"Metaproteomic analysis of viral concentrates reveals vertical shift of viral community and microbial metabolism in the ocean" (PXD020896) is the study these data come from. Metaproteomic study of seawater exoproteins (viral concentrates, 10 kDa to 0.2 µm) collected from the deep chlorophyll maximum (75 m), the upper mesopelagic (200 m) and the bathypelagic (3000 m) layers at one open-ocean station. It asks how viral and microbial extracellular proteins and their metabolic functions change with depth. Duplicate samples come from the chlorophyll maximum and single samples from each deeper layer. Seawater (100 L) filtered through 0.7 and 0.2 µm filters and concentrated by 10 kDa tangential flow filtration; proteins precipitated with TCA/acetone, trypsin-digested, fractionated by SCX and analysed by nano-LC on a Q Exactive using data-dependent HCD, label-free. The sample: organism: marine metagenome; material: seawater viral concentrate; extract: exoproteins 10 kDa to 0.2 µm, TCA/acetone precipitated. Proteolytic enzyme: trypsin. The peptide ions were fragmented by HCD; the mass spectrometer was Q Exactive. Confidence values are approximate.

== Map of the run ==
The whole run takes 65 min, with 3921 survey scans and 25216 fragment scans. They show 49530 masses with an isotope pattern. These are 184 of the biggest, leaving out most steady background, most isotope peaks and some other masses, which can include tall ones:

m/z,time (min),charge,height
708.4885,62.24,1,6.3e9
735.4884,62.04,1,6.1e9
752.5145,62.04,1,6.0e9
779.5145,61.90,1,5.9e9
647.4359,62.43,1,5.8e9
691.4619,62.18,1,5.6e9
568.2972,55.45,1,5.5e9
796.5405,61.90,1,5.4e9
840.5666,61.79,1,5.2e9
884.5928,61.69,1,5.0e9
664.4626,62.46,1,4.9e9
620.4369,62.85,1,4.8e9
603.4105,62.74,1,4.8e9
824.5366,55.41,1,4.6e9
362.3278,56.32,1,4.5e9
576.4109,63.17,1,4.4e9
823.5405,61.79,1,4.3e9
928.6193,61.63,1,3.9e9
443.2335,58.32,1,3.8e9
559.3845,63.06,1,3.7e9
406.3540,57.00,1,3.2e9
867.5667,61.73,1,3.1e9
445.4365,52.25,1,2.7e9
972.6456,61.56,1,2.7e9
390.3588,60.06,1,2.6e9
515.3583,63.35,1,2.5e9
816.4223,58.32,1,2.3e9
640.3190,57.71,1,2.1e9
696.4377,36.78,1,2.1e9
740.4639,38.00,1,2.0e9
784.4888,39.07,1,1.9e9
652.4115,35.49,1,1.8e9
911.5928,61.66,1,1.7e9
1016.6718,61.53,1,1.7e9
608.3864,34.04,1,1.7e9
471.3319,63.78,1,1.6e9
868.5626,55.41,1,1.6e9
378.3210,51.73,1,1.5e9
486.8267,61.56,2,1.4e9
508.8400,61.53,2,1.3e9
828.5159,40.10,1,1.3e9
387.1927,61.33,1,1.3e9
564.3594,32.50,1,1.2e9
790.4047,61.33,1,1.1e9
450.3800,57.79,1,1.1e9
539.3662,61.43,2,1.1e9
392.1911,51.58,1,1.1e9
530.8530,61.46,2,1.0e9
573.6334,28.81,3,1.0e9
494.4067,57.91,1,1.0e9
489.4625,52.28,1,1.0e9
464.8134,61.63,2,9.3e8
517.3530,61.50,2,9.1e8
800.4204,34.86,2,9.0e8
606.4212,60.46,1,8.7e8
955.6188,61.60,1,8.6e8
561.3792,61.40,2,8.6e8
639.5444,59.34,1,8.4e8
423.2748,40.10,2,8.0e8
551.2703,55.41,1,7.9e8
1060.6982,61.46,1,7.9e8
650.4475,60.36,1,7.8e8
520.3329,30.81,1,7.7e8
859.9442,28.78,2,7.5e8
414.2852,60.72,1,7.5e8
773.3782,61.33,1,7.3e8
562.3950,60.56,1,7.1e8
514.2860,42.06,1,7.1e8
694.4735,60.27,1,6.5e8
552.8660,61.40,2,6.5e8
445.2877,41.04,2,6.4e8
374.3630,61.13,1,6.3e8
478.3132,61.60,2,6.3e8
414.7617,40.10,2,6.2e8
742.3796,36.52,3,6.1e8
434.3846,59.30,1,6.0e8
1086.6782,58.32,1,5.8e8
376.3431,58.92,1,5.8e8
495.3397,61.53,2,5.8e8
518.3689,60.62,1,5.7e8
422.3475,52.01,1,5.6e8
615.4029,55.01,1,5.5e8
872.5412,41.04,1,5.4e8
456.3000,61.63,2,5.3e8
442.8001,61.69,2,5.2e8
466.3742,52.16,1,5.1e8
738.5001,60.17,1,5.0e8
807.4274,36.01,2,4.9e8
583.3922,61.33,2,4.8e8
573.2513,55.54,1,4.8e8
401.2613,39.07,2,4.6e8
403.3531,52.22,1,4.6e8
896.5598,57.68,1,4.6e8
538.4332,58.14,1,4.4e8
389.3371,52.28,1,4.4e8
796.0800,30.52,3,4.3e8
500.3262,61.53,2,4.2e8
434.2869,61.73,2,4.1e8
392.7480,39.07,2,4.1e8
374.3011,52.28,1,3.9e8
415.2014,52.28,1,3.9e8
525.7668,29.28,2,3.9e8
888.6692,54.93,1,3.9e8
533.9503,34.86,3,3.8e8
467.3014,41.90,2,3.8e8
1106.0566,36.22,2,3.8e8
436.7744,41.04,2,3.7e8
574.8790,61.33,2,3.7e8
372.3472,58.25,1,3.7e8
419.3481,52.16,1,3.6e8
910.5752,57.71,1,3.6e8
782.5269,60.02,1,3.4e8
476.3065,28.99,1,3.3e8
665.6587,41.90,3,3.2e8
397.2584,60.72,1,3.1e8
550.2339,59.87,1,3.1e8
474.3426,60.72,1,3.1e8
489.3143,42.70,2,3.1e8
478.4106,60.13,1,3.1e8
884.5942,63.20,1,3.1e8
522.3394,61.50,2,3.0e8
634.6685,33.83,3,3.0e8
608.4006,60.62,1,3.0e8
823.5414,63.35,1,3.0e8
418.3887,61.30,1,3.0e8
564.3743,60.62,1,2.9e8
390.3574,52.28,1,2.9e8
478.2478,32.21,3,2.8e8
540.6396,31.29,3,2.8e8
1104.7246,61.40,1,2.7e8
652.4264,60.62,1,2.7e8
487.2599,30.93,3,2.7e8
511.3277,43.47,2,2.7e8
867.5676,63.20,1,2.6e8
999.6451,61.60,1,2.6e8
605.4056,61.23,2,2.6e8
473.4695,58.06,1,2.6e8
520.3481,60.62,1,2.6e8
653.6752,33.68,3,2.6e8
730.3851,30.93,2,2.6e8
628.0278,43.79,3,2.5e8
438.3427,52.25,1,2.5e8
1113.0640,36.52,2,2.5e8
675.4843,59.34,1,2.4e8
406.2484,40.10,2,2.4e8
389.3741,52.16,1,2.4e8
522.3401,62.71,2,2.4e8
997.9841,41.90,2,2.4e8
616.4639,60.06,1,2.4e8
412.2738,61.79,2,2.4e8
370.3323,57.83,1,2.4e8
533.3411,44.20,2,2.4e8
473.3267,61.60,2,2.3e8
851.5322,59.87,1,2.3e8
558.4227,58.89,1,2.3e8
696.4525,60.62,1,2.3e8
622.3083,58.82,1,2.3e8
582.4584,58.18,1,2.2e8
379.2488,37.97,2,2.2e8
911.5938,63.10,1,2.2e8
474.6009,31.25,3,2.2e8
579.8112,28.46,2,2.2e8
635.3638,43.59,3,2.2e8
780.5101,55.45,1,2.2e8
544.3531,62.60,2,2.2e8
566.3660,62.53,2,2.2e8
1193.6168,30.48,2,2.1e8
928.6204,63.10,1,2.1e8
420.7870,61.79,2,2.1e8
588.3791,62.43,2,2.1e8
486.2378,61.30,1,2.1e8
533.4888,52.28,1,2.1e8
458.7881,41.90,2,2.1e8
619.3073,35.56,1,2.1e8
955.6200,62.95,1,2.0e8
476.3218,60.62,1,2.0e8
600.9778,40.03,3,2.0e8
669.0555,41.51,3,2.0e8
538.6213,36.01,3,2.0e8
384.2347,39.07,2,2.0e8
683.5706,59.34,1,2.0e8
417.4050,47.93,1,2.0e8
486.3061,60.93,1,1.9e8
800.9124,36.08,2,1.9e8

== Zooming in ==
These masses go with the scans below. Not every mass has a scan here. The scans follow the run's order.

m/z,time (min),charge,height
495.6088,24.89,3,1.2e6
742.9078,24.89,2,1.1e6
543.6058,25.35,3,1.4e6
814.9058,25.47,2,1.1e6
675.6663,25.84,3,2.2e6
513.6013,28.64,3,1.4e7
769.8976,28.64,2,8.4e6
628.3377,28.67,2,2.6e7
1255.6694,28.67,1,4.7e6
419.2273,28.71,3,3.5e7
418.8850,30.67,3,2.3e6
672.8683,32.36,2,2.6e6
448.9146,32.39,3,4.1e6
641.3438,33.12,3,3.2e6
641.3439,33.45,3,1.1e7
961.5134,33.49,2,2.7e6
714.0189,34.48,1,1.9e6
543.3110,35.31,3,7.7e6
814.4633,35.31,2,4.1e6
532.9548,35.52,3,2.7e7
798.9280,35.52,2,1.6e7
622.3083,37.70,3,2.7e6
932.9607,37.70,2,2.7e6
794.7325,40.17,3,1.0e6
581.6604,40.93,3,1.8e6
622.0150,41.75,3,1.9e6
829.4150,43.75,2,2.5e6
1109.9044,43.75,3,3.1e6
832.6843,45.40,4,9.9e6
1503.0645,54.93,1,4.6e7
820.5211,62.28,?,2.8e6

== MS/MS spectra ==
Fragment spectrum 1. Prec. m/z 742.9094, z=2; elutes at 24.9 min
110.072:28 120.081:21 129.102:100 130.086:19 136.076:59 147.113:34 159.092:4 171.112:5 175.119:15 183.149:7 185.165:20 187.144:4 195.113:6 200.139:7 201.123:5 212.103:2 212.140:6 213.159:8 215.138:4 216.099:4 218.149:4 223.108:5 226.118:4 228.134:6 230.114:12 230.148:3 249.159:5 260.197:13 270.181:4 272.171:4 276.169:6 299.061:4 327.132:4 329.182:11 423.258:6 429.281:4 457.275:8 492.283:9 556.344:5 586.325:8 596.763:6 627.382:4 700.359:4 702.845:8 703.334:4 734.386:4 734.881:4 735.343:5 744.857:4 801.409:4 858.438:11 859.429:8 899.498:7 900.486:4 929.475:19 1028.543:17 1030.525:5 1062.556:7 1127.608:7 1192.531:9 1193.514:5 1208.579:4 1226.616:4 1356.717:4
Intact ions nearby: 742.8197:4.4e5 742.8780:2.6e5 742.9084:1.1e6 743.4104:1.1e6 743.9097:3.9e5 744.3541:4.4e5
Explained peaks: y1-H2O at 129.102, y1-NH3 at 130.086, imm. Y at 136.076, y1 at 147.113, AGT-H2O internal at 212.103, b2-H2O at 212.140, VAG internal at 228.134, AGT internal at 230.114, b2 at 230.148, y2 at 260.197, VVA internal at 270.181, TQV internal at 329.182, y3 at 423.258, a4 at 429.281, b4 at 457.275, b5 at 556.344, y4 at 586.325, b6 at 627.382, y5 at 700.359, parent-NH3 2+ at 734.386, y6 at 801.409, y7 at 858.438, b9 at 899.498, y8 at 929.475, y9 at 1028.543, b10 at 1062.556, y10 at 1127.608, b11-NH3 at 1208.579, y12 at 1356.717
Leading candidate: KTQVVAGTNYYIK 0.99

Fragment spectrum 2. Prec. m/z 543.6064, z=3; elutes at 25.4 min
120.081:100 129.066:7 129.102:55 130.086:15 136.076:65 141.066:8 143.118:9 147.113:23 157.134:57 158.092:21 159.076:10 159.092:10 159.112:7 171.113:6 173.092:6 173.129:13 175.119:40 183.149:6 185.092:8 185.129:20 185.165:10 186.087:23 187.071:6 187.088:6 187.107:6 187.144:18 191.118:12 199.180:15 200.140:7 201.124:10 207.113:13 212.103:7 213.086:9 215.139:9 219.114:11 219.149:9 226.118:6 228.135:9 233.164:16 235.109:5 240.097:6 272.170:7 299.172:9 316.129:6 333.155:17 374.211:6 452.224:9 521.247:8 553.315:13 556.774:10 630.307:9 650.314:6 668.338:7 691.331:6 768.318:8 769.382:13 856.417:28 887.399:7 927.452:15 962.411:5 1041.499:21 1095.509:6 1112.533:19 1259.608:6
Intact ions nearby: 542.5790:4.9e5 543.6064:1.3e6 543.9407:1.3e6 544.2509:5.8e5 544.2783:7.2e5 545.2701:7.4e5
Explained peaks: imm. F at 120.081, imm. Y at 136.076, AS-H2O internal at 141.066, a2 at 157.134, y1-NH3 at 158.092, AS internal at 159.076, y1 at 175.119, b2 at 185.129, NA internal at 186.087, AF-CO internal at 191.118, IN-CO internal at 200.140, AF internal at 219.114, IN internal at 228.135, b3 at 299.172, NAF internal at 333.155, y9 2+ at 521.247, y4 at 553.315, y10 2+ at 556.774, y11 2+ at 630.307, y5 at 668.338, y6 at 769.382, y7 at 856.417, y8 at 927.452, y9 at 1041.499, y10-NH3 at 1095.509, y10 at 1112.533, y11 at 1259.608
Leading candidate: AINAFANASTN(deam)SYKR 0.99

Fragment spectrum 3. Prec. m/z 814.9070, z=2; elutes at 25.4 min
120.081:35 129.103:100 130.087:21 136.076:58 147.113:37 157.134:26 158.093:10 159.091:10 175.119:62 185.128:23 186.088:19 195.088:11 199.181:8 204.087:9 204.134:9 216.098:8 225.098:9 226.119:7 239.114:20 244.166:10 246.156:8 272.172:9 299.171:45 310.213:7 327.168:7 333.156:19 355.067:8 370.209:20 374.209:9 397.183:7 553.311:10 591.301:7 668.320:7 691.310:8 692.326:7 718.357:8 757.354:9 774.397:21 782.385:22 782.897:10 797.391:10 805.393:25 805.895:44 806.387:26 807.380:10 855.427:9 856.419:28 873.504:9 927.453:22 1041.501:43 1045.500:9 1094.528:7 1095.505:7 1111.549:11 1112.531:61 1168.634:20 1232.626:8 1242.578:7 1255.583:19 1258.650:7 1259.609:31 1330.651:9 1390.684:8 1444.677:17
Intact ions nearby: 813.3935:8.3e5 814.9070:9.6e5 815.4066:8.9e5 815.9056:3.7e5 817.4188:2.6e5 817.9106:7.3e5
Same neutral mass as scan 2, in a different charge state and at about the same time. Recurring here: that scan's b3, y1, y4, y7, y8, y9, y10 and y11.
Explained peaks: imm. F at 120.081, imm. Y at 136.076, a2 at 157.134, y1-NH3 at 158.093, y1 at 175.119, b2 at 185.128, NA internal at 186.088, b3 at 299.171, NAF internal at 333.156, b4 at 370.209, y4 at 553.311, parent-H2O 2+ at 805.895, parent-NH3 2+ at 806.387, y7 at 856.419, y8 at 927.453, y9 at 1041.501, y10-H2O at 1094.528, y10-NH3 at 1095.505, y10 at 1112.531, y11-NH3 at 1242.578, y11 at 1259.609, y12 at 1330.651, y13 at 1444.677
Leading candidate: AINAFANASTN(deam)SYKR 0.90

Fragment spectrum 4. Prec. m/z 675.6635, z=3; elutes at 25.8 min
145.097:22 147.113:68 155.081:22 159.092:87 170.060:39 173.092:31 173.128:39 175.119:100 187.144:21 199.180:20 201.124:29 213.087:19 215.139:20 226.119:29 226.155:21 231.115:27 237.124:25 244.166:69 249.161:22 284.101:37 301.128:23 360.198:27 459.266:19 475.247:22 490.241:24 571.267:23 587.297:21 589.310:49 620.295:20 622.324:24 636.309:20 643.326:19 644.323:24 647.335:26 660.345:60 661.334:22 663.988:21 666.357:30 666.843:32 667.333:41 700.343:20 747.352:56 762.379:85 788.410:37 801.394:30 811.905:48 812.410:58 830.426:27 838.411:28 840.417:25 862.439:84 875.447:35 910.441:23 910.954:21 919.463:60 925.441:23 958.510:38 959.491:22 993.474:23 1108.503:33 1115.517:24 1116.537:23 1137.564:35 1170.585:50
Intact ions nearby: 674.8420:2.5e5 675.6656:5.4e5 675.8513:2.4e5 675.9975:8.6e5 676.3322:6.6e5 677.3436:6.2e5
Explained peaks: y1 at 175.119, y3 at 360.198, y6 at 589.310, b7-H2O at 643.326, y7 at 660.345, b7 at 661.334, b8-H2O at 700.343, b16 2+ at 747.352, y8 at 788.410, y18-NH3 2+ at 838.411, y19 2+ at 875.447, y10 at 958.510, y12 at 1170.585
Leading candidate: QFGGGTIGHPDGIQAGATANR 0.90

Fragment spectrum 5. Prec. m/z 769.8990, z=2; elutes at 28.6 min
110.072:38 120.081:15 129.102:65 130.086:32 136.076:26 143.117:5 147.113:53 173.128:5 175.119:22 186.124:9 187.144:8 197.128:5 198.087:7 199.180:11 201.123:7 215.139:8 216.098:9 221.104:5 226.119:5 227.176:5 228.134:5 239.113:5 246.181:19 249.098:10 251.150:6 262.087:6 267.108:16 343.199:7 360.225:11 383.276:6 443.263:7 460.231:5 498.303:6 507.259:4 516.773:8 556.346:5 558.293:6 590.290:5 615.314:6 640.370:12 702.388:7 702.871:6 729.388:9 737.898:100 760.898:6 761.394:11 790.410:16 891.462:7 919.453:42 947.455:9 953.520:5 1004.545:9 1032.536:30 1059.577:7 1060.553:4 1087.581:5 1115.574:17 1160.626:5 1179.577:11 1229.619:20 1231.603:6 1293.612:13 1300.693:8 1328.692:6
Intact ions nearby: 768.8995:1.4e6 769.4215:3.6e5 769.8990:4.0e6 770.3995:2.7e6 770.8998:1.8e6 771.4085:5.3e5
Explained peaks: y1-H2O at 129.102, y1-NH3 at 130.086, imm. Y at 136.076, y1 at 147.113, a2 at 199.180, b2 at 227.176, y2 at 246.181, y3-NH3 at 343.199, y3 at 360.225, b3 at 383.276, y4-CH4SO at 443.263, b7 2+ at 460.231, b4 at 498.303, y4 at 507.259, b8 2+ at 516.773, y5-CH4SO at 556.346, b9 2+ at 590.290, parent-CH4SO 2+ at 737.898, parent-H2O 2+ at 760.898, parent-NH3 2+ at 761.394, b6 at 790.410, a7 at 891.462, b7 at 919.453, a8 at 1004.545, b8 at 1032.536, b9-CH4SO at 1115.574, b9 at 1179.577, b10-CH4SO at 1229.619, b10 at 1293.612, b11-CH4SO at 1328.692
Leading candidate: LLRDYQ(deam)ELM(ox)NVK 0.98

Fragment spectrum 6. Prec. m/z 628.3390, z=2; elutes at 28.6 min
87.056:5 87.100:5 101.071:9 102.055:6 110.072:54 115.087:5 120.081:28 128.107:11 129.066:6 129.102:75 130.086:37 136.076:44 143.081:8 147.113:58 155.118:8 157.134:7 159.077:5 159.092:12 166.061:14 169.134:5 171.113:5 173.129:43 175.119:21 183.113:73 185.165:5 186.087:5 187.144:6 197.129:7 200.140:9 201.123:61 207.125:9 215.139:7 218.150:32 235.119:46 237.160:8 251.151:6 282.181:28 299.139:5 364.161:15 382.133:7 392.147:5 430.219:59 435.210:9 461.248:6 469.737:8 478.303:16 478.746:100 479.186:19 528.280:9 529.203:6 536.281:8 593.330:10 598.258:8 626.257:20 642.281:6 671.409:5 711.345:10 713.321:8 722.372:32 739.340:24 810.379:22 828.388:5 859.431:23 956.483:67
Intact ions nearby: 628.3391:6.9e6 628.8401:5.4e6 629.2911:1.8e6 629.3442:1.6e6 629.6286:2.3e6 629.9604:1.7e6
Explained peaks: imm. E at 102.055, imm. H at 110.072, imm. F at 120.081, y1-H2O at 129.102, y1-NH3 at 130.086, y1 at 147.113, VP-CO internal at 169.134, a2 at 173.129, b2-H2O at 183.113, VP internal at 197.129, y2-H2O at 200.140, b2 at 201.123, PH-CO internal at 207.125, y2 at 218.150, PH internal at 235.119, b3-H2O at 282.181, PHE internal at 364.161, HED internal at 382.133, EDF internal at 392.147, y7 2+ at 430.219, y8-H2O 2+ at 469.737, y4 at 478.303, y8 2+ at 478.746, PHED internal at 479.186, y9 2+ at 528.280, HEDF internal at 529.203, y5 at 593.330, PHEDF internal at 626.257, y6 at 722.372, PHEDFL internal at 739.340, y7 at 859.431, y8 at 956.483
Leading candidate: VTVPHEDFLAK 0.99

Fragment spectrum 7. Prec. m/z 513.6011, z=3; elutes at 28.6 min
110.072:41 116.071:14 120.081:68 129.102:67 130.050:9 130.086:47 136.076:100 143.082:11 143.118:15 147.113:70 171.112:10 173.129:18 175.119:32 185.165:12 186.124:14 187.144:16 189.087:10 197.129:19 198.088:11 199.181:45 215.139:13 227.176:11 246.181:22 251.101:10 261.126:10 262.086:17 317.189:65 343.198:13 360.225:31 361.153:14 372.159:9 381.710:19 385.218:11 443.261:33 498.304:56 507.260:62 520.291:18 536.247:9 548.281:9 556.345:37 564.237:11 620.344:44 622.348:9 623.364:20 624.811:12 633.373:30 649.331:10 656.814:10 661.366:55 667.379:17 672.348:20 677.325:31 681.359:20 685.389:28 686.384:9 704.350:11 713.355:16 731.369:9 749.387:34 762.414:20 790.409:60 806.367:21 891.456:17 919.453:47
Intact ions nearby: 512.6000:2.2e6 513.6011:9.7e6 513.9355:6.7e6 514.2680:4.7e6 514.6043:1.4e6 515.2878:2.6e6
The same neutral mass as scan 5, in a different charge state and at about the same time. Recurring here: scan 5's b2, b4, b6, b7, y1, y2, y3 and y4.
Explained peaks: y1-H2O at 129.102, y1-NH3 at 130.086, imm. Y at 136.076, y1 at 147.113, a2 at 199.181, b2 at 227.176, y2 at 246.181, LM(ox) internal at 261.126, M(ox)N internal at 262.086, y3-NH3 at 343.198, y3 at 360.225, M(ox)NV internal at 361.153, LRD internal at 385.218, y4-CH4SO at 443.261, b4 at 498.304, y4 at 507.260, LRDY internal at 548.281, y5-CH4SO at 556.345, y5 at 620.344, y10-CH4SO 2+ at 624.811, a5 at 633.373, y10 2+ at 656.814, b5 at 661.366, y11-CH4SO 2+ at 681.359, y6-CH4SO at 685.389, y11-H2O 2+ at 704.350, y11 2+ at 713.355, y6-H2O at 731.369, y6 at 749.387, a6 at 762.414, b6 at 790.409, a7 at 891.456, b7 at 919.453
Leading candidate: LLRDYQ(deam)ELM(ox)NVK 0.99

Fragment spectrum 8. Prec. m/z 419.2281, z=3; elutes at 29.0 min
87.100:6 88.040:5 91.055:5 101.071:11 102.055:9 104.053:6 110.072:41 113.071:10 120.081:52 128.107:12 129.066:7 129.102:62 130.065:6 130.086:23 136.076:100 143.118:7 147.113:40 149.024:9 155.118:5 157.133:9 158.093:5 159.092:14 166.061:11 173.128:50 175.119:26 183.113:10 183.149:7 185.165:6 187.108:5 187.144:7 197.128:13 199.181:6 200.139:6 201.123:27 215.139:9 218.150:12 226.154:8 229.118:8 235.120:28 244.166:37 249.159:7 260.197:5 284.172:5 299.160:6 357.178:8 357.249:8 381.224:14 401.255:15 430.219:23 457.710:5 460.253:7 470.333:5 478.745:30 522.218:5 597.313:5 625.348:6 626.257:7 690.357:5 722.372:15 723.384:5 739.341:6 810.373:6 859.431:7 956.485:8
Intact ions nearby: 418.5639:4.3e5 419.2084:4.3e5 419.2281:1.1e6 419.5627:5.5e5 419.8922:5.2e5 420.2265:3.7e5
Same neutral mass as scan 6, at another charge and at about the same time. The peaks in common include that scan's b2, y1, y2, y6, y7, y7 2+, y8 and y8 2+.
Explained peaks: imm. D at 88.040, imm. E at 102.055, imm. H at 110.072, imm. F at 120.081, y1-H2O at 129.102, y1-NH3 at 130.086, y1 at 147.113, a2 at 173.128, b2-H2O at 183.113, y2-H2O at 200.139, b2 at 201.123, y2 at 218.150, y7 2+ at 430.219, y8 2+ at 478.745, PHEDF internal at 626.257, y6 at 722.372, PHEDFL internal at 739.341, y7 at 859.431, y8 at 956.485
Leading candidate: VTVPHEDFLAK 0.99

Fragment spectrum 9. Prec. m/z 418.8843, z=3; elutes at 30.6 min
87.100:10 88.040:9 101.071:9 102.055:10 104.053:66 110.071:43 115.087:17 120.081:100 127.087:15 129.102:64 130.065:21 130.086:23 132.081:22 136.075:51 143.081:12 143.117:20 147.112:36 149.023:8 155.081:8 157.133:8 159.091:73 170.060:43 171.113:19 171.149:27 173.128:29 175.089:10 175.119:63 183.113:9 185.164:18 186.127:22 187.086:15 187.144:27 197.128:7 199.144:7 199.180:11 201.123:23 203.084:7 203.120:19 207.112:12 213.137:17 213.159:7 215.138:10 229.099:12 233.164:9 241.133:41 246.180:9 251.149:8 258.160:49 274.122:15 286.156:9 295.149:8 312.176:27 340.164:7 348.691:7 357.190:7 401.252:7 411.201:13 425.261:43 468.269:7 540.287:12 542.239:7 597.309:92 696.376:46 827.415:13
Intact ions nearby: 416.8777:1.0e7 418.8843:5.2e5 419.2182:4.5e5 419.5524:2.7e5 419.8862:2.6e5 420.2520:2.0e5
Explained peaks: imm. D at 88.040, imm. M at 104.053, imm. H at 110.071, imm. W at 159.091, y1 at 175.119, y3 2+ at 213.137, a2 at 258.160, AAM internal at 274.122, b2 at 286.156, y2-NH3 at 295.149, y2 at 312.176, y6 2+ at 348.691, b3 at 357.190, y3 at 425.261, y4 at 540.287, y5 at 597.309, y6 at 696.376, y7 at 827.415
Leading candidate: WVAAMVGDIHR 0.99

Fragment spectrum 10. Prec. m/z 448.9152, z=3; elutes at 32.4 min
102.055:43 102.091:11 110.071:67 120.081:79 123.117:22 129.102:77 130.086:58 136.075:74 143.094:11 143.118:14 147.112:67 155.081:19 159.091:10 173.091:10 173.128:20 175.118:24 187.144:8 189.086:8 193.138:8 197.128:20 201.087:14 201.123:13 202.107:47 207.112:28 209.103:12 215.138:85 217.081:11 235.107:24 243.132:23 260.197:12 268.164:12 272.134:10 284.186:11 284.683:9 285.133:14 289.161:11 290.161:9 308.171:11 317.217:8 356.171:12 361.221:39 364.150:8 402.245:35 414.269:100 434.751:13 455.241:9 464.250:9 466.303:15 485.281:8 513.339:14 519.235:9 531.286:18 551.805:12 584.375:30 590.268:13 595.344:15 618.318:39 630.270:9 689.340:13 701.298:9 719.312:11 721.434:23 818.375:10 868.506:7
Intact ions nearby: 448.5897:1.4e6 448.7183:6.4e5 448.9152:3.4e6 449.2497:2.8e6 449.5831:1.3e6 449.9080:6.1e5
Explained peaks: imm. E at 102.055, imm. H at 110.071, imm. F at 120.081, y1-H2O at 129.102, y1-NH3 at 130.086, imm. Y at 136.075, y1 at 147.112, PG internal at 155.081, EA-CO internal at 173.091, VP internal at 197.128, EA internal at 201.087, AY-CO internal at 207.112, HA internal at 209.103, a2 at 215.138, AY internal at 235.107, b2 at 243.132, y2 at 260.197, AVP internal at 268.164, FH internal at 285.133, HAV internal at 308.171, y3 at 317.217, FHA internal at 356.171, y7 2+ at 361.221, EAY internal at 364.150, y4 at 414.269, y8 2+ at 434.751, FHAV internal at 455.241, y5 at 513.339, AYFH internal at 519.235, y10 2+ at 551.805, y6 at 584.375, y7 at 721.434, y8 at 868.506
Leading candidate: LEAYFHAVPGIK 0.99

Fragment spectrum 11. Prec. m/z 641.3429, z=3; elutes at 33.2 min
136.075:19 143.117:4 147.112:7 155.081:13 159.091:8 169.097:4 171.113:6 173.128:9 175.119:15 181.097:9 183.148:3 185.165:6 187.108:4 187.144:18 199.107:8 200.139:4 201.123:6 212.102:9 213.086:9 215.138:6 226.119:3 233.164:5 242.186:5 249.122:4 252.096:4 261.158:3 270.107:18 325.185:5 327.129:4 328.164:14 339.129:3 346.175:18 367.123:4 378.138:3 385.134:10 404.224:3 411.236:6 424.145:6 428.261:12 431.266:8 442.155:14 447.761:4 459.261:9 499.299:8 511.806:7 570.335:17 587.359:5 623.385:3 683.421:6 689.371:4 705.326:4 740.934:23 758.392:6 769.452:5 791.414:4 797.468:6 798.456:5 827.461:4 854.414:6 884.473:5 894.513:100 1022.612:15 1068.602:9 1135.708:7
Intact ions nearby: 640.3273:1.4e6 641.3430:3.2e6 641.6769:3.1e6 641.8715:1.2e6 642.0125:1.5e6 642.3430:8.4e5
Explained peaks: b2 at 155.081, AP internal at 169.097, PT-CO internal at 171.113, y1 at 175.119, PT-H2O internal at 181.097, PT internal at 199.107, PN internal at 212.102, PN(deam) internal at 213.086, APG internal at 226.119, FL-CO internal at 233.164, LK internal at 242.186, TF internal at 249.122, b3-H2O at 252.096, FL internal at 261.158, b3 at 270.107, PNI internal at 325.185, b4 at 327.129, PTF-H2O internal at 328.164, PTF internal at 346.175, PN(deam)GD internal at 385.134, y4-NH3 at 411.236, b5-H2O at 424.145, y4 at 428.261, b5 at 442.155, y9 2+ at 447.761, PTFL internal at 459.261, y5 at 499.299, y10 2+ at 511.806, y6 at 570.335, y7 at 683.421, y14 2+ at 740.934, y8 at 797.468, y15 2+ at 798.456, y17 2+ at 884.473, y9 at 894.513, y10 at 1022.612
Leading candidate: GPN(deam)GDPTFLKPNIAAPGVR 0.98

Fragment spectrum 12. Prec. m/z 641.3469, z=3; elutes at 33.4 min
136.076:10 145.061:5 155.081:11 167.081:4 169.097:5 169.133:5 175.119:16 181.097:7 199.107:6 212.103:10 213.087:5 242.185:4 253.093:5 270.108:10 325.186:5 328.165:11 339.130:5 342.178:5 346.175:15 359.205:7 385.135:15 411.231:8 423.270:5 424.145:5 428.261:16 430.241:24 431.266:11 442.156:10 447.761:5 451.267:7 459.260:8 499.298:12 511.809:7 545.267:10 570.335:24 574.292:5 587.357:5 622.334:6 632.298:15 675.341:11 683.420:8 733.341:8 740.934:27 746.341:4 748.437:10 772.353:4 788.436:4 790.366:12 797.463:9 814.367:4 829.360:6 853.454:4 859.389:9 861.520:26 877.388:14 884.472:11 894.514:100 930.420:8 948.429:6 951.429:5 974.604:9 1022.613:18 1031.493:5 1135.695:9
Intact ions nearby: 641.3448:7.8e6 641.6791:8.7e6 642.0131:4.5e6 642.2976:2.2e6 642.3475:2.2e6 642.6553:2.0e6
The same precursor as scan 11 and at about the same time. The peaks in common include that scan's y7, y8, y9, y9 2+, y10, y10 2+, y14 2+ and y17 2+.
Explained peaks: b2 at 155.081, AP internal at 169.097, y1 at 175.119, PT-H2O internal at 181.097, PT internal at 199.107, PN internal at 212.103, PN(deam) internal at 213.087, LK internal at 242.185, b3 at 270.108, PNI internal at 325.186, PTF-H2O internal at 328.165, PTF internal at 346.175, PN(deam)GD internal at 385.135, y4-NH3 at 411.231, b5-H2O at 424.145, y4 at 428.261, b5 at 442.156, y9 2+ at 447.761, PTFL internal at 459.260, y5 at 499.298, y10 2+ at 511.809, y6 at 570.335, PTFLK internal at 587.357, y18 3+ at 622.334, y7 at 683.420, y14 2+ at 740.934, y8 at 797.463, y17 2+ at 884.472, y9 at 894.514, y10 at 1022.613, y11 at 1135.695
Leading candidate: GPN(deam)GDPTFLKPNIAAPGVR 0.90

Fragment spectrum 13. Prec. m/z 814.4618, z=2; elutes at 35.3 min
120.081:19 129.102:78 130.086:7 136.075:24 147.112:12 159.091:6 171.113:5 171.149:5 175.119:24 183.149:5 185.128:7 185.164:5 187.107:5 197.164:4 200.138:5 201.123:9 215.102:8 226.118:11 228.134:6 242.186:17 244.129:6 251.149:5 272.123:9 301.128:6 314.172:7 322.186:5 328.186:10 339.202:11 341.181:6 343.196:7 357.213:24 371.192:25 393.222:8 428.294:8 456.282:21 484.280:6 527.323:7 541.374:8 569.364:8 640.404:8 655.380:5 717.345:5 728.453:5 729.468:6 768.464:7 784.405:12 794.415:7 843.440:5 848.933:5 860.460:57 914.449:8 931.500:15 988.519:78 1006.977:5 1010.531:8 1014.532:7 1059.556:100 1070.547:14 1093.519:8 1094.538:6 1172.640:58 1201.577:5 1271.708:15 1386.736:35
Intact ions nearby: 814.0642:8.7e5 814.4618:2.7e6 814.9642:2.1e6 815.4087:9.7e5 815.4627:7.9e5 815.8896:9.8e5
Explained peaks: imm. F at 120.081, y1 at 175.119, IA internal at 185.128, DV-CO internal at 187.107, DV internal at 215.102, GAP internal at 226.118, b2 at 242.186, KD internal at 244.129, y2 at 322.186, DVI internal at 328.186, b3-H2O at 339.202, KDV internal at 343.196, b3 at 357.213, LQE internal at 371.192, y3 at 393.222, b4 at 456.282, b5 at 569.364, b6 at 640.404, b8 at 768.464, y7-NH3 at 843.440, y7 at 860.460, y8 at 931.500, y9 at 988.519, y10 at 1059.556, y11 at 1172.640, y12 at 1271.708, y13 at 1386.736
Leading candidate: LKDVIAGAPLQEAFR 0.99

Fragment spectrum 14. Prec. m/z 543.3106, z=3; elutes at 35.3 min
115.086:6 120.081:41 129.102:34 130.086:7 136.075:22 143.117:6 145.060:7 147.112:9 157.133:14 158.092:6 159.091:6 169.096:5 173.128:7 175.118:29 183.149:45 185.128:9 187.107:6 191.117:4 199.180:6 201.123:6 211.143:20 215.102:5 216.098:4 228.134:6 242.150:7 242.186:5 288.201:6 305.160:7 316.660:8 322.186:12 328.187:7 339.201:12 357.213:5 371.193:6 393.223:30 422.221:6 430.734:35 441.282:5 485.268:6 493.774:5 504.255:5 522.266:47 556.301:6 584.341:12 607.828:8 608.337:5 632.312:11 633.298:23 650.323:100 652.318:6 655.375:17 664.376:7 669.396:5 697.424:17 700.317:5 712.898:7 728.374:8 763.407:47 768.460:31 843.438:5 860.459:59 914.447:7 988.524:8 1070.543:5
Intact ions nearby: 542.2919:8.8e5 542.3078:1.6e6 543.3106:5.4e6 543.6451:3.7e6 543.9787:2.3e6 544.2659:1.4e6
The same neutral mass as scan 13, at another charge and at about the same time. Recurring here: that scan's b2, b3, b8, y1, y2, y3, y7 and y9.
Explained peaks: imm. F at 120.081, IA-CO internal at 157.133, y1-NH3 at 158.092, AP internal at 169.096, y1 at 175.118, PL-CO internal at 183.149, IA internal at 185.128, DV-CO internal at 187.107, PL internal at 211.143, DV internal at 215.102, LQ internal at 242.150, b2 at 242.186, y2-NH3 at 305.160, y5-H2O 2+ at 316.660, y2 at 322.186, DVI internal at 328.187, b3-H2O at 339.201, b3 at 357.213, LQE internal at 371.193, y3 at 393.223, y7-NH3 2+ at 422.221, y7 2+ at 430.734, y4-H2O at 504.255, y4 at 522.266, y5-H2O at 632.312, y5-NH3 at 633.298, y5 at 650.323, b7 at 697.424, y6 at 763.407, b8 at 768.460, y7-NH3 at 843.438, y7 at 860.459, y9 at 988.524
Leading candidate: LKDVIAGAPLQEAFR 0.99

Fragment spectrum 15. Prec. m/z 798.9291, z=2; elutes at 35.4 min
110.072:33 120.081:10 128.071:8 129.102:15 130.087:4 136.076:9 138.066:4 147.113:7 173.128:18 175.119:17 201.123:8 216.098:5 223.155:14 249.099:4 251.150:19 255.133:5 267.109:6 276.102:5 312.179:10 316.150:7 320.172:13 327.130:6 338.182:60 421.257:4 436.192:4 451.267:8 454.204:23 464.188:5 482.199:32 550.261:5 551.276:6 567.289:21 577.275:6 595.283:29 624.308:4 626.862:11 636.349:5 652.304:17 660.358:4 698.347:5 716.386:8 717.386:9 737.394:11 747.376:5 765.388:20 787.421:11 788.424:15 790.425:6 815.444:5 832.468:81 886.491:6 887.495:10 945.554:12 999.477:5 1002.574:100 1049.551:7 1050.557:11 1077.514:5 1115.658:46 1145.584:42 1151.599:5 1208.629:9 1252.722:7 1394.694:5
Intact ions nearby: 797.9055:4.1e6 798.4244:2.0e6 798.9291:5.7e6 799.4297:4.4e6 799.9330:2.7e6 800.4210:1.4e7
Explained peaks: imm. H at 110.072, imm. F at 120.081, TV-CO internal at 173.128, y1 at 175.119, TV internal at 201.123, b3 at 216.098, HL-CO internal at 223.155, EH-H2O internal at 249.099, HL internal at 251.150, EH internal at 267.109, b4-H2O at 327.130, HLGL internal at 421.257, a5 at 454.204, b5-H2O at 464.188, b5 at 482.199, a6 at 567.289, b6-H2O at 577.275, b6 at 595.283, a7 at 624.308, y11 2+ at 626.862, y5 at 636.349, b7 at 652.304, a8 at 737.394, b8-H2O at 747.376, b8 at 765.388, y7-NH3 at 815.444, y7 at 832.468, y8 at 945.554, y9 at 1002.574, y10 at 1115.658, y11 at 1252.722
Leading candidate: GGTEHLGLPVFNTVR 0.99

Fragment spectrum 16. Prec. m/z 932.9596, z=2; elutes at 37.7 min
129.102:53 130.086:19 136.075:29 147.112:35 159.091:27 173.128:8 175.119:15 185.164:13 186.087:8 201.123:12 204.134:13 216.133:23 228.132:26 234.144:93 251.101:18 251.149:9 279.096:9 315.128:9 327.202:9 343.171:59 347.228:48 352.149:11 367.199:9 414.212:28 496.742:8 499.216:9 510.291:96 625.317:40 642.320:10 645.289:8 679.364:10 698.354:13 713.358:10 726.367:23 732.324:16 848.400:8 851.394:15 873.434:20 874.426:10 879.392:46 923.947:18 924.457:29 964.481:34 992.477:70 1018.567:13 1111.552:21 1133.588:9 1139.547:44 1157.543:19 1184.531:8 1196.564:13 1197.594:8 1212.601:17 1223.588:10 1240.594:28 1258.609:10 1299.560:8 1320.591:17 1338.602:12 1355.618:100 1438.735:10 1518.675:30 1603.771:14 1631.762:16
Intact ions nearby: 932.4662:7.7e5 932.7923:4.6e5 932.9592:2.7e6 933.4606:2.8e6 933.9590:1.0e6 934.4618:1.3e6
Explained peaks: y1-H2O at 129.102, y1-NH3 at 130.086, imm. Y at 136.075, y1 at 147.112, LS-CO internal at 173.128, LS internal at 201.123, y2-H2O at 216.133, y2 at 234.144, N(deam)Y-CO internal at 251.101, N(deam)Y internal at 279.096, b3 at 343.171, y3 at 347.228, b10 2+ at 496.742, y4 at 510.291, y5 at 625.317, b7 at 645.289, y6 at 726.367, b8 at 732.324, b16-NH3 2+ at 851.394, y7 at 873.434, b9 at 879.392, parent-H2O 2+ at 923.947, parent-H2O 2+ isotope at 924.457, a10 at 964.481, b10 at 992.477, a11 at 1111.552, y9 at 1133.588, b11 at 1139.547, a12 at 1212.601, b12 at 1240.594, b13-NH3 at 1338.602, b13 at 1355.618, b14 at 1518.675, a15 at 1603.771, b15 at 1631.762
Leading candidate: RADGSGTSFIFTN(deam)YLSK 0.99

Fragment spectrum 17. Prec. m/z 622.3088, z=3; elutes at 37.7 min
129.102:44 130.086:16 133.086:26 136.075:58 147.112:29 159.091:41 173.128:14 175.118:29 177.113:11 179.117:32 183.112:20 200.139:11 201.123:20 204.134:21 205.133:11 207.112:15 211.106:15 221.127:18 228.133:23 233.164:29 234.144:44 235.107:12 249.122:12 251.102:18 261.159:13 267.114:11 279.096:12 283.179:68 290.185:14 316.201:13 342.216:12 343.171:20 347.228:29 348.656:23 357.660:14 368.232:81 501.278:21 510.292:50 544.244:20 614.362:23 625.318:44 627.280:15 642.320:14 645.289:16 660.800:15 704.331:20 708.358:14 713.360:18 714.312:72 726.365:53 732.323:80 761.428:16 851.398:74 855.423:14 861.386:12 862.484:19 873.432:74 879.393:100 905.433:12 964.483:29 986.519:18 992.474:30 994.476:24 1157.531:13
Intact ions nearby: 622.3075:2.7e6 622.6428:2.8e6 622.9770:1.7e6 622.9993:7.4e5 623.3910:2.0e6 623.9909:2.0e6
Same neutral mass as scan 16, at another charge and at about the same time. Shared peaks include scan 16's b10, y1, y2, y3, y4, y5, y6 and y7.
Explained peaks: y1-H2O at 129.102, y1-NH3 at 130.086, imm. Y at 136.075, y1 at 147.112, LS-CO internal at 173.128, LS-H2O internal at 183.112, LS internal at 201.123, SF-CO internal at 207.112, FT-CO internal at 221.127, FI-CO internal at 233.164, y2 at 234.144, SF internal at 235.107, FT internal at 249.122, N(deam)Y-CO internal at 251.102, FI internal at 261.159, N(deam)Y internal at 279.096, b3 at 343.171, y3 at 347.228, b8-H2O 2+ at 357.660, y4 at 510.292, b6 at 544.244, y5 at 625.318, b7-H2O at 627.280, b7 at 645.289, a8 at 704.331, y6-H2O at 708.358, b8-H2O at 714.312, y6 at 726.365, b8 at 732.323, a9 at 851.398, y7-H2O at 855.423, b9-H2O at 861.386, y7 at 873.432, b9 at 879.393, a10 at 964.483, y8 at 986.519, b10 at 992.474
Leading candidate: RADGSGTSFIFTN(deam)YLSK 0.99

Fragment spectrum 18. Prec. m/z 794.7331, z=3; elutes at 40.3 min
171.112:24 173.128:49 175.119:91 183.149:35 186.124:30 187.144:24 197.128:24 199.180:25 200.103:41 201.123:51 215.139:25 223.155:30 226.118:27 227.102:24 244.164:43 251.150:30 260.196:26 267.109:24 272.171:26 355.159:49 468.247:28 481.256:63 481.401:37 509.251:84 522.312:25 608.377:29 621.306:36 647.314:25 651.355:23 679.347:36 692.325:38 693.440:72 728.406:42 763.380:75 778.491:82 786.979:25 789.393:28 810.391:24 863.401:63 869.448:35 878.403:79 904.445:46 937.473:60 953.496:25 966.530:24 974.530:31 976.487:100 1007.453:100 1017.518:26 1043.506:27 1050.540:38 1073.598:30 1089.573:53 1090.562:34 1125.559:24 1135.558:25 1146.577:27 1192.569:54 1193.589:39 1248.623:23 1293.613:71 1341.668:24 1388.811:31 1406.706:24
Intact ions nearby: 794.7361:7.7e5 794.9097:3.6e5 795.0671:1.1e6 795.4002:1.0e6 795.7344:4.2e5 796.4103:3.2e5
Explained peaks: y1 at 175.119, GK internal at 186.124, IT-CO internal at 187.144, a2 at 197.128, IT internal at 215.139, PE internal at 227.102, b3-NH3 at 355.159, PEQL internal at 468.247, a4 at 481.256, b4 at 509.251, y5 at 621.306, y12 2+ at 647.314, y7 at 763.380, b14 2+ at 810.391, b7 at 863.401, y8 at 878.403, y17 2+ at 937.473, b8 at 976.487, y9 at 1007.453, b9 at 1089.573, y10 at 1135.558, y11 at 1192.569, y12 at 1293.613, y13 at 1406.706
Leading candidate: (pyro)-QLFHPEQLITGKEDAANNFAR 0.99

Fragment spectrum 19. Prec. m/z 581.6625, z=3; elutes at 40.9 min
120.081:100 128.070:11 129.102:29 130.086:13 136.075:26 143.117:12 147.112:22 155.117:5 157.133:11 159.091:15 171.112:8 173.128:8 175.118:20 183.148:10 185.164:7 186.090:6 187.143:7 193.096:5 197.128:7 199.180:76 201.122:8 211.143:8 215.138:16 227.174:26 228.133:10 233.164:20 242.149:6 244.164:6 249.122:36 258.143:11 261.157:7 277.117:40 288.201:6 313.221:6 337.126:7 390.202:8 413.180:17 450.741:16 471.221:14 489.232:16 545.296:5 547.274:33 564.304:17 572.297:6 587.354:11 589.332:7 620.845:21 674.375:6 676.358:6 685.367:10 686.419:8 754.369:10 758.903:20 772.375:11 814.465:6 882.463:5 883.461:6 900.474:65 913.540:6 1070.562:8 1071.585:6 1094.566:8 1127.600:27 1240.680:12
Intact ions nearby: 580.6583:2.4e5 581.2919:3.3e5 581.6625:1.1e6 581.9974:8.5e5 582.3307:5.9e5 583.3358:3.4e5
Explained peaks: imm. F at 120.081, y1-H2O at 129.102, y1-NH3 at 130.086, LG-CO internal at 143.117, y1 at 147.112, LG internal at 171.112, LP-CO internal at 183.148, a2 at 199.180, LP internal at 211.143, b2 at 227.174, LGG internal at 228.133, IF-CO internal at 233.164, FE-CO internal at 249.122, y2-H2O at 258.143, IF internal at 261.157, FE internal at 277.117, IFE internal at 390.202, y7 2+ at 450.741, y10 2+ at 564.304, y11 2+ at 620.845, y5 at 674.375, y12-H2O 2+ at 676.358, y12 2+ at 685.367, PERELE internal at 754.369, y13 2+ at 758.903, y7-H2O at 882.463, y7-H2O isotope at 883.461, y7 at 900.474, y10 at 1127.600, y11 at 1240.680
Leading candidate: LIFELGGLPERELEK 0.99

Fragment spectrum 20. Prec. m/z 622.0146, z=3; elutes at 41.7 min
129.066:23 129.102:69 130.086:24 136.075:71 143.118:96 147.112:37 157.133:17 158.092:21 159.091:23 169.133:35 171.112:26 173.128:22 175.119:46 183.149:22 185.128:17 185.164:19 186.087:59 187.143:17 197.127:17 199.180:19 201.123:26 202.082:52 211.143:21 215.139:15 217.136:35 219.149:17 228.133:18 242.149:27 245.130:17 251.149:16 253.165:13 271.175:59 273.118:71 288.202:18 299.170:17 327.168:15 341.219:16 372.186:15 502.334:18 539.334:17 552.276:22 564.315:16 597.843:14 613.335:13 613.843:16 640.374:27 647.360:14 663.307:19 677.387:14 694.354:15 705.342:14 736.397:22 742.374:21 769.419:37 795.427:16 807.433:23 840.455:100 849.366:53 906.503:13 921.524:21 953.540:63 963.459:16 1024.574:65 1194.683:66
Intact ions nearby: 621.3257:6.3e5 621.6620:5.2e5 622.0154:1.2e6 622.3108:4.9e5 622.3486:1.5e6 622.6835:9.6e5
Explained peaks: b2 at 129.066, y1-H2O at 129.102, y1-NH3 at 130.086, y1 at 147.112, a3 at 158.092, b3 at 186.087, y2-NH3 at 201.123, AVG internal at 228.133, AGI internal at 242.149, y3-H2O at 271.175, SNA internal at 273.118, b4 at 299.170, AVGL internal at 341.219, GISN internal at 372.186, y5 at 539.334, y12 2+ at 597.843, y6 at 640.374, y7 at 769.419, b10 at 840.455, y9 at 953.540, b12 at 1024.574, y12 at 1194.683
Leading candidate: GAGISNAVGLAIAETHLAAK 0.99

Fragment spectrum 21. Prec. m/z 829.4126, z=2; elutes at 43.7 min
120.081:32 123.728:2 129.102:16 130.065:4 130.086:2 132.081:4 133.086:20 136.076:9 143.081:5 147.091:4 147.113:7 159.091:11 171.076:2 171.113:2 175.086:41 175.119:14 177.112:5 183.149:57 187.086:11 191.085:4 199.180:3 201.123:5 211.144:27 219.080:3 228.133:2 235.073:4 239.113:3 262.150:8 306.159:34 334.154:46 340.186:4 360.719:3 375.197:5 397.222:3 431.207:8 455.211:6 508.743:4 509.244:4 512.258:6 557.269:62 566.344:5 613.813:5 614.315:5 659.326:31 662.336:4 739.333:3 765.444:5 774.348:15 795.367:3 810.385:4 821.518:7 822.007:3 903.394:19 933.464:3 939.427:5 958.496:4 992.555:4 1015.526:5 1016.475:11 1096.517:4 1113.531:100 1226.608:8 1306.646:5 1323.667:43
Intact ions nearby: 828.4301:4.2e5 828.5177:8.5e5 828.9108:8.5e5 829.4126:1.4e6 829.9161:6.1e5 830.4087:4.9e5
Explained peaks: imm. F at 120.081, imm. W at 159.091, y1 at 175.119, PL-CO internal at 183.149, PL internal at 211.144, a2 at 306.159, b2 at 334.154, PLE internal at 340.186, y3 at 375.197, WPL internal at 397.222, b3 at 431.207, PLED internal at 455.211, y8 2+ at 508.743, y8 2+ isotope at 509.244, y4 at 512.258, y9 2+ at 557.269, y10 2+ at 613.813, y10 2+ isotope at 614.315, y5 at 659.326, y11 2+ at 662.336, y6 at 774.348, y7 at 903.394, y8 at 1016.475, y9 at 1113.531, y10 at 1226.608, y11-NH3 at 1306.646, y11 at 1323.667
Leading candidate: FWPLPLEDFHAER selected as M+1 0.99

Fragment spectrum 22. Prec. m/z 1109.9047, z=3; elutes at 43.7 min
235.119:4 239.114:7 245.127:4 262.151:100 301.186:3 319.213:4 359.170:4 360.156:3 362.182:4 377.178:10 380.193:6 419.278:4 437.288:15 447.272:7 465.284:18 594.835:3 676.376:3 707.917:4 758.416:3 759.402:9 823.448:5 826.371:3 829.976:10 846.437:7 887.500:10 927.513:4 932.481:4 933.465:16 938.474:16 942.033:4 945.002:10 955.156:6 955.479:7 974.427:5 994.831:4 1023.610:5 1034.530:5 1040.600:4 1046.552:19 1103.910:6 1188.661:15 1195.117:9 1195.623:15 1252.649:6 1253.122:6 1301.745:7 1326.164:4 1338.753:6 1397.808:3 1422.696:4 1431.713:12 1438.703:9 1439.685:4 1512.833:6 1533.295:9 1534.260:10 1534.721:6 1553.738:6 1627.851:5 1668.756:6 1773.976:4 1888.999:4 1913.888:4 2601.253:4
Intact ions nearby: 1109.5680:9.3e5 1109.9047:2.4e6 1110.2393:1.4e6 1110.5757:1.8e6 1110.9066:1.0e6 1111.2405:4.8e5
Explained peaks: HP internal at 235.119, TH internal at 239.114, y2-NH3 at 245.127, y2 at 262.151, y3-H2O at 359.170, y3-NH3 at 360.156, y3 at 377.178, a4 at 437.288, b4-H2O at 447.272, b4 at 465.284, b6 at 676.376, y7 at 759.402, b7 at 823.448, y8 at 846.437, y9 at 933.465, b8 at 938.474, y10 at 1046.552, parent-H2O 3+ at 1103.910, y22 2+ at 1195.623, y23 2+ at 1253.122, b13 at 1438.703, b14-H2O at 1534.721
Leading candidate: IITHPNFN(deam)GNTLDNDIM(ox)LIKLSSPATLN(deam)SR 0.90

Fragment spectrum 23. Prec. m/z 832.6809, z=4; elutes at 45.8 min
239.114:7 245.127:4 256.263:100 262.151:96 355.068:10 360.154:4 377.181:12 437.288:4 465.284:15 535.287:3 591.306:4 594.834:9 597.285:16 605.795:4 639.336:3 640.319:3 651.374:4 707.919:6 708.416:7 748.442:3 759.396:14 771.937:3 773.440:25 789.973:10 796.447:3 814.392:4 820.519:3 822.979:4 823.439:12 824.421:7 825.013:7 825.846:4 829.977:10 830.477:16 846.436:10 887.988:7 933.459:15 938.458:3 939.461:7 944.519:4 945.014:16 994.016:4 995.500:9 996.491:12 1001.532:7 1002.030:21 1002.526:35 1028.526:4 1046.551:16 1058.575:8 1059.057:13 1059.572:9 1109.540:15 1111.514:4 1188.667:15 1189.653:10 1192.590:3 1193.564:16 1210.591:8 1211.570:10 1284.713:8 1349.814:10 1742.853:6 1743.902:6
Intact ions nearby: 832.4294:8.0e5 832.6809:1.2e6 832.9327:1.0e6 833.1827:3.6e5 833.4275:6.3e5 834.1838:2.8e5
Same neutral mass as scan 22, in a different charge state, but 2 min later. The peaks in common include scan 22's b7, b8, y2, y3, y7, y8, y9 and y10.
Explained peaks: y2-NH3 at 245.127, y2 at 262.151, y3-NH3 at 360.154, y3 at 377.181, a4 at 437.288, b4 at 465.284, y5 at 591.306, b11-NH3 2+ at 597.285, b11 2+ at 605.795, y7 at 759.396, b7 at 823.439, y8 at 846.436, y9 at 933.459, b8 at 938.458, y18-H2O 2+ at 994.016, b9 at 995.500, y10-H2O at 1028.526, y10 at 1046.551, y19 2+ at 1059.572, b10 at 1109.540, b11-H2O at 1192.590, b11-NH3 at 1193.564, b11 at 1210.591
Leading candidate: IITHPNFN(deam)GNTLDNDIM(ox)LIKLSSPATLN(deam)SR 0.70 / IITHPN(deam)FNGNTLDNDIM(ox)LIKLSSPATLN(deam)SR 0.10

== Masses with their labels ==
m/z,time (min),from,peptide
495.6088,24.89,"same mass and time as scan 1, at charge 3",KTQVVAGTNYYIK
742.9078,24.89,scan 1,KTQVVAGTNYYIK
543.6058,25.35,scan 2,AINAFANASTN(deam)SYKR
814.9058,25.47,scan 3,AINAFANASTN(deam)SYKR
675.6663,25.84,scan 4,QFGGGTIGHPDGIQAGATANR
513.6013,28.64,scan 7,LLRDYQ(deam)ELM(ox)NVK
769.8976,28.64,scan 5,LLRDYQ(deam)ELM(ox)NVK
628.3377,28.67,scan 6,VTVPHEDFLAK
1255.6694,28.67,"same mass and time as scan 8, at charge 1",VTVPHEDFLAK
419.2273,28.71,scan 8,VTVPHEDFLAK
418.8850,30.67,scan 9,WVAAMVGDIHR
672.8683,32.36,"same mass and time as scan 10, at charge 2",LEAYFHAVPGIK
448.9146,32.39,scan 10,LEAYFHAVPGIK
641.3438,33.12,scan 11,GPN(deam)GDPTFLKPNIAAPGVR
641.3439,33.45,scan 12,GPN(deam)GDPTFLKPNIAAPGVR
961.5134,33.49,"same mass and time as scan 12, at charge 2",GPN(deam)GDPTFLKPNIAAPGVR
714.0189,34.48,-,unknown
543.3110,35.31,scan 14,LKDVIAGAPLQEAFR
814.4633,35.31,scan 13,LKDVIAGAPLQEAFR
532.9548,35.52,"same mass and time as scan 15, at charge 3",GGTEHLGLPVFNTVR
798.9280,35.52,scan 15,GGTEHLGLPVFNTVR
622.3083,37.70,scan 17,RADGSGTSFIFTN(deam)YLSK
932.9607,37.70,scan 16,RADGSGTSFIFTN(deam)YLSK
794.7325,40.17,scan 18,(pyro)-QLFHPEQLITGKEDAANNFAR
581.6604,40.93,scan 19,LIFELGGLPERELEK
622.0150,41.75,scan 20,GAGISNAVGLAIAETHLAAK
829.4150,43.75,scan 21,FWPLPLEDFHAER selected as M+1
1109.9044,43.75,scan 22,IITHPNFN(deam)GNTLDNDIM(ox)LIKLSSPATLN(deam)SR
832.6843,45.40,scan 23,IITHPNFN(deam)GNTLDNDIM(ox)LIKLSSPATLN(deam)SR (site uncertain)
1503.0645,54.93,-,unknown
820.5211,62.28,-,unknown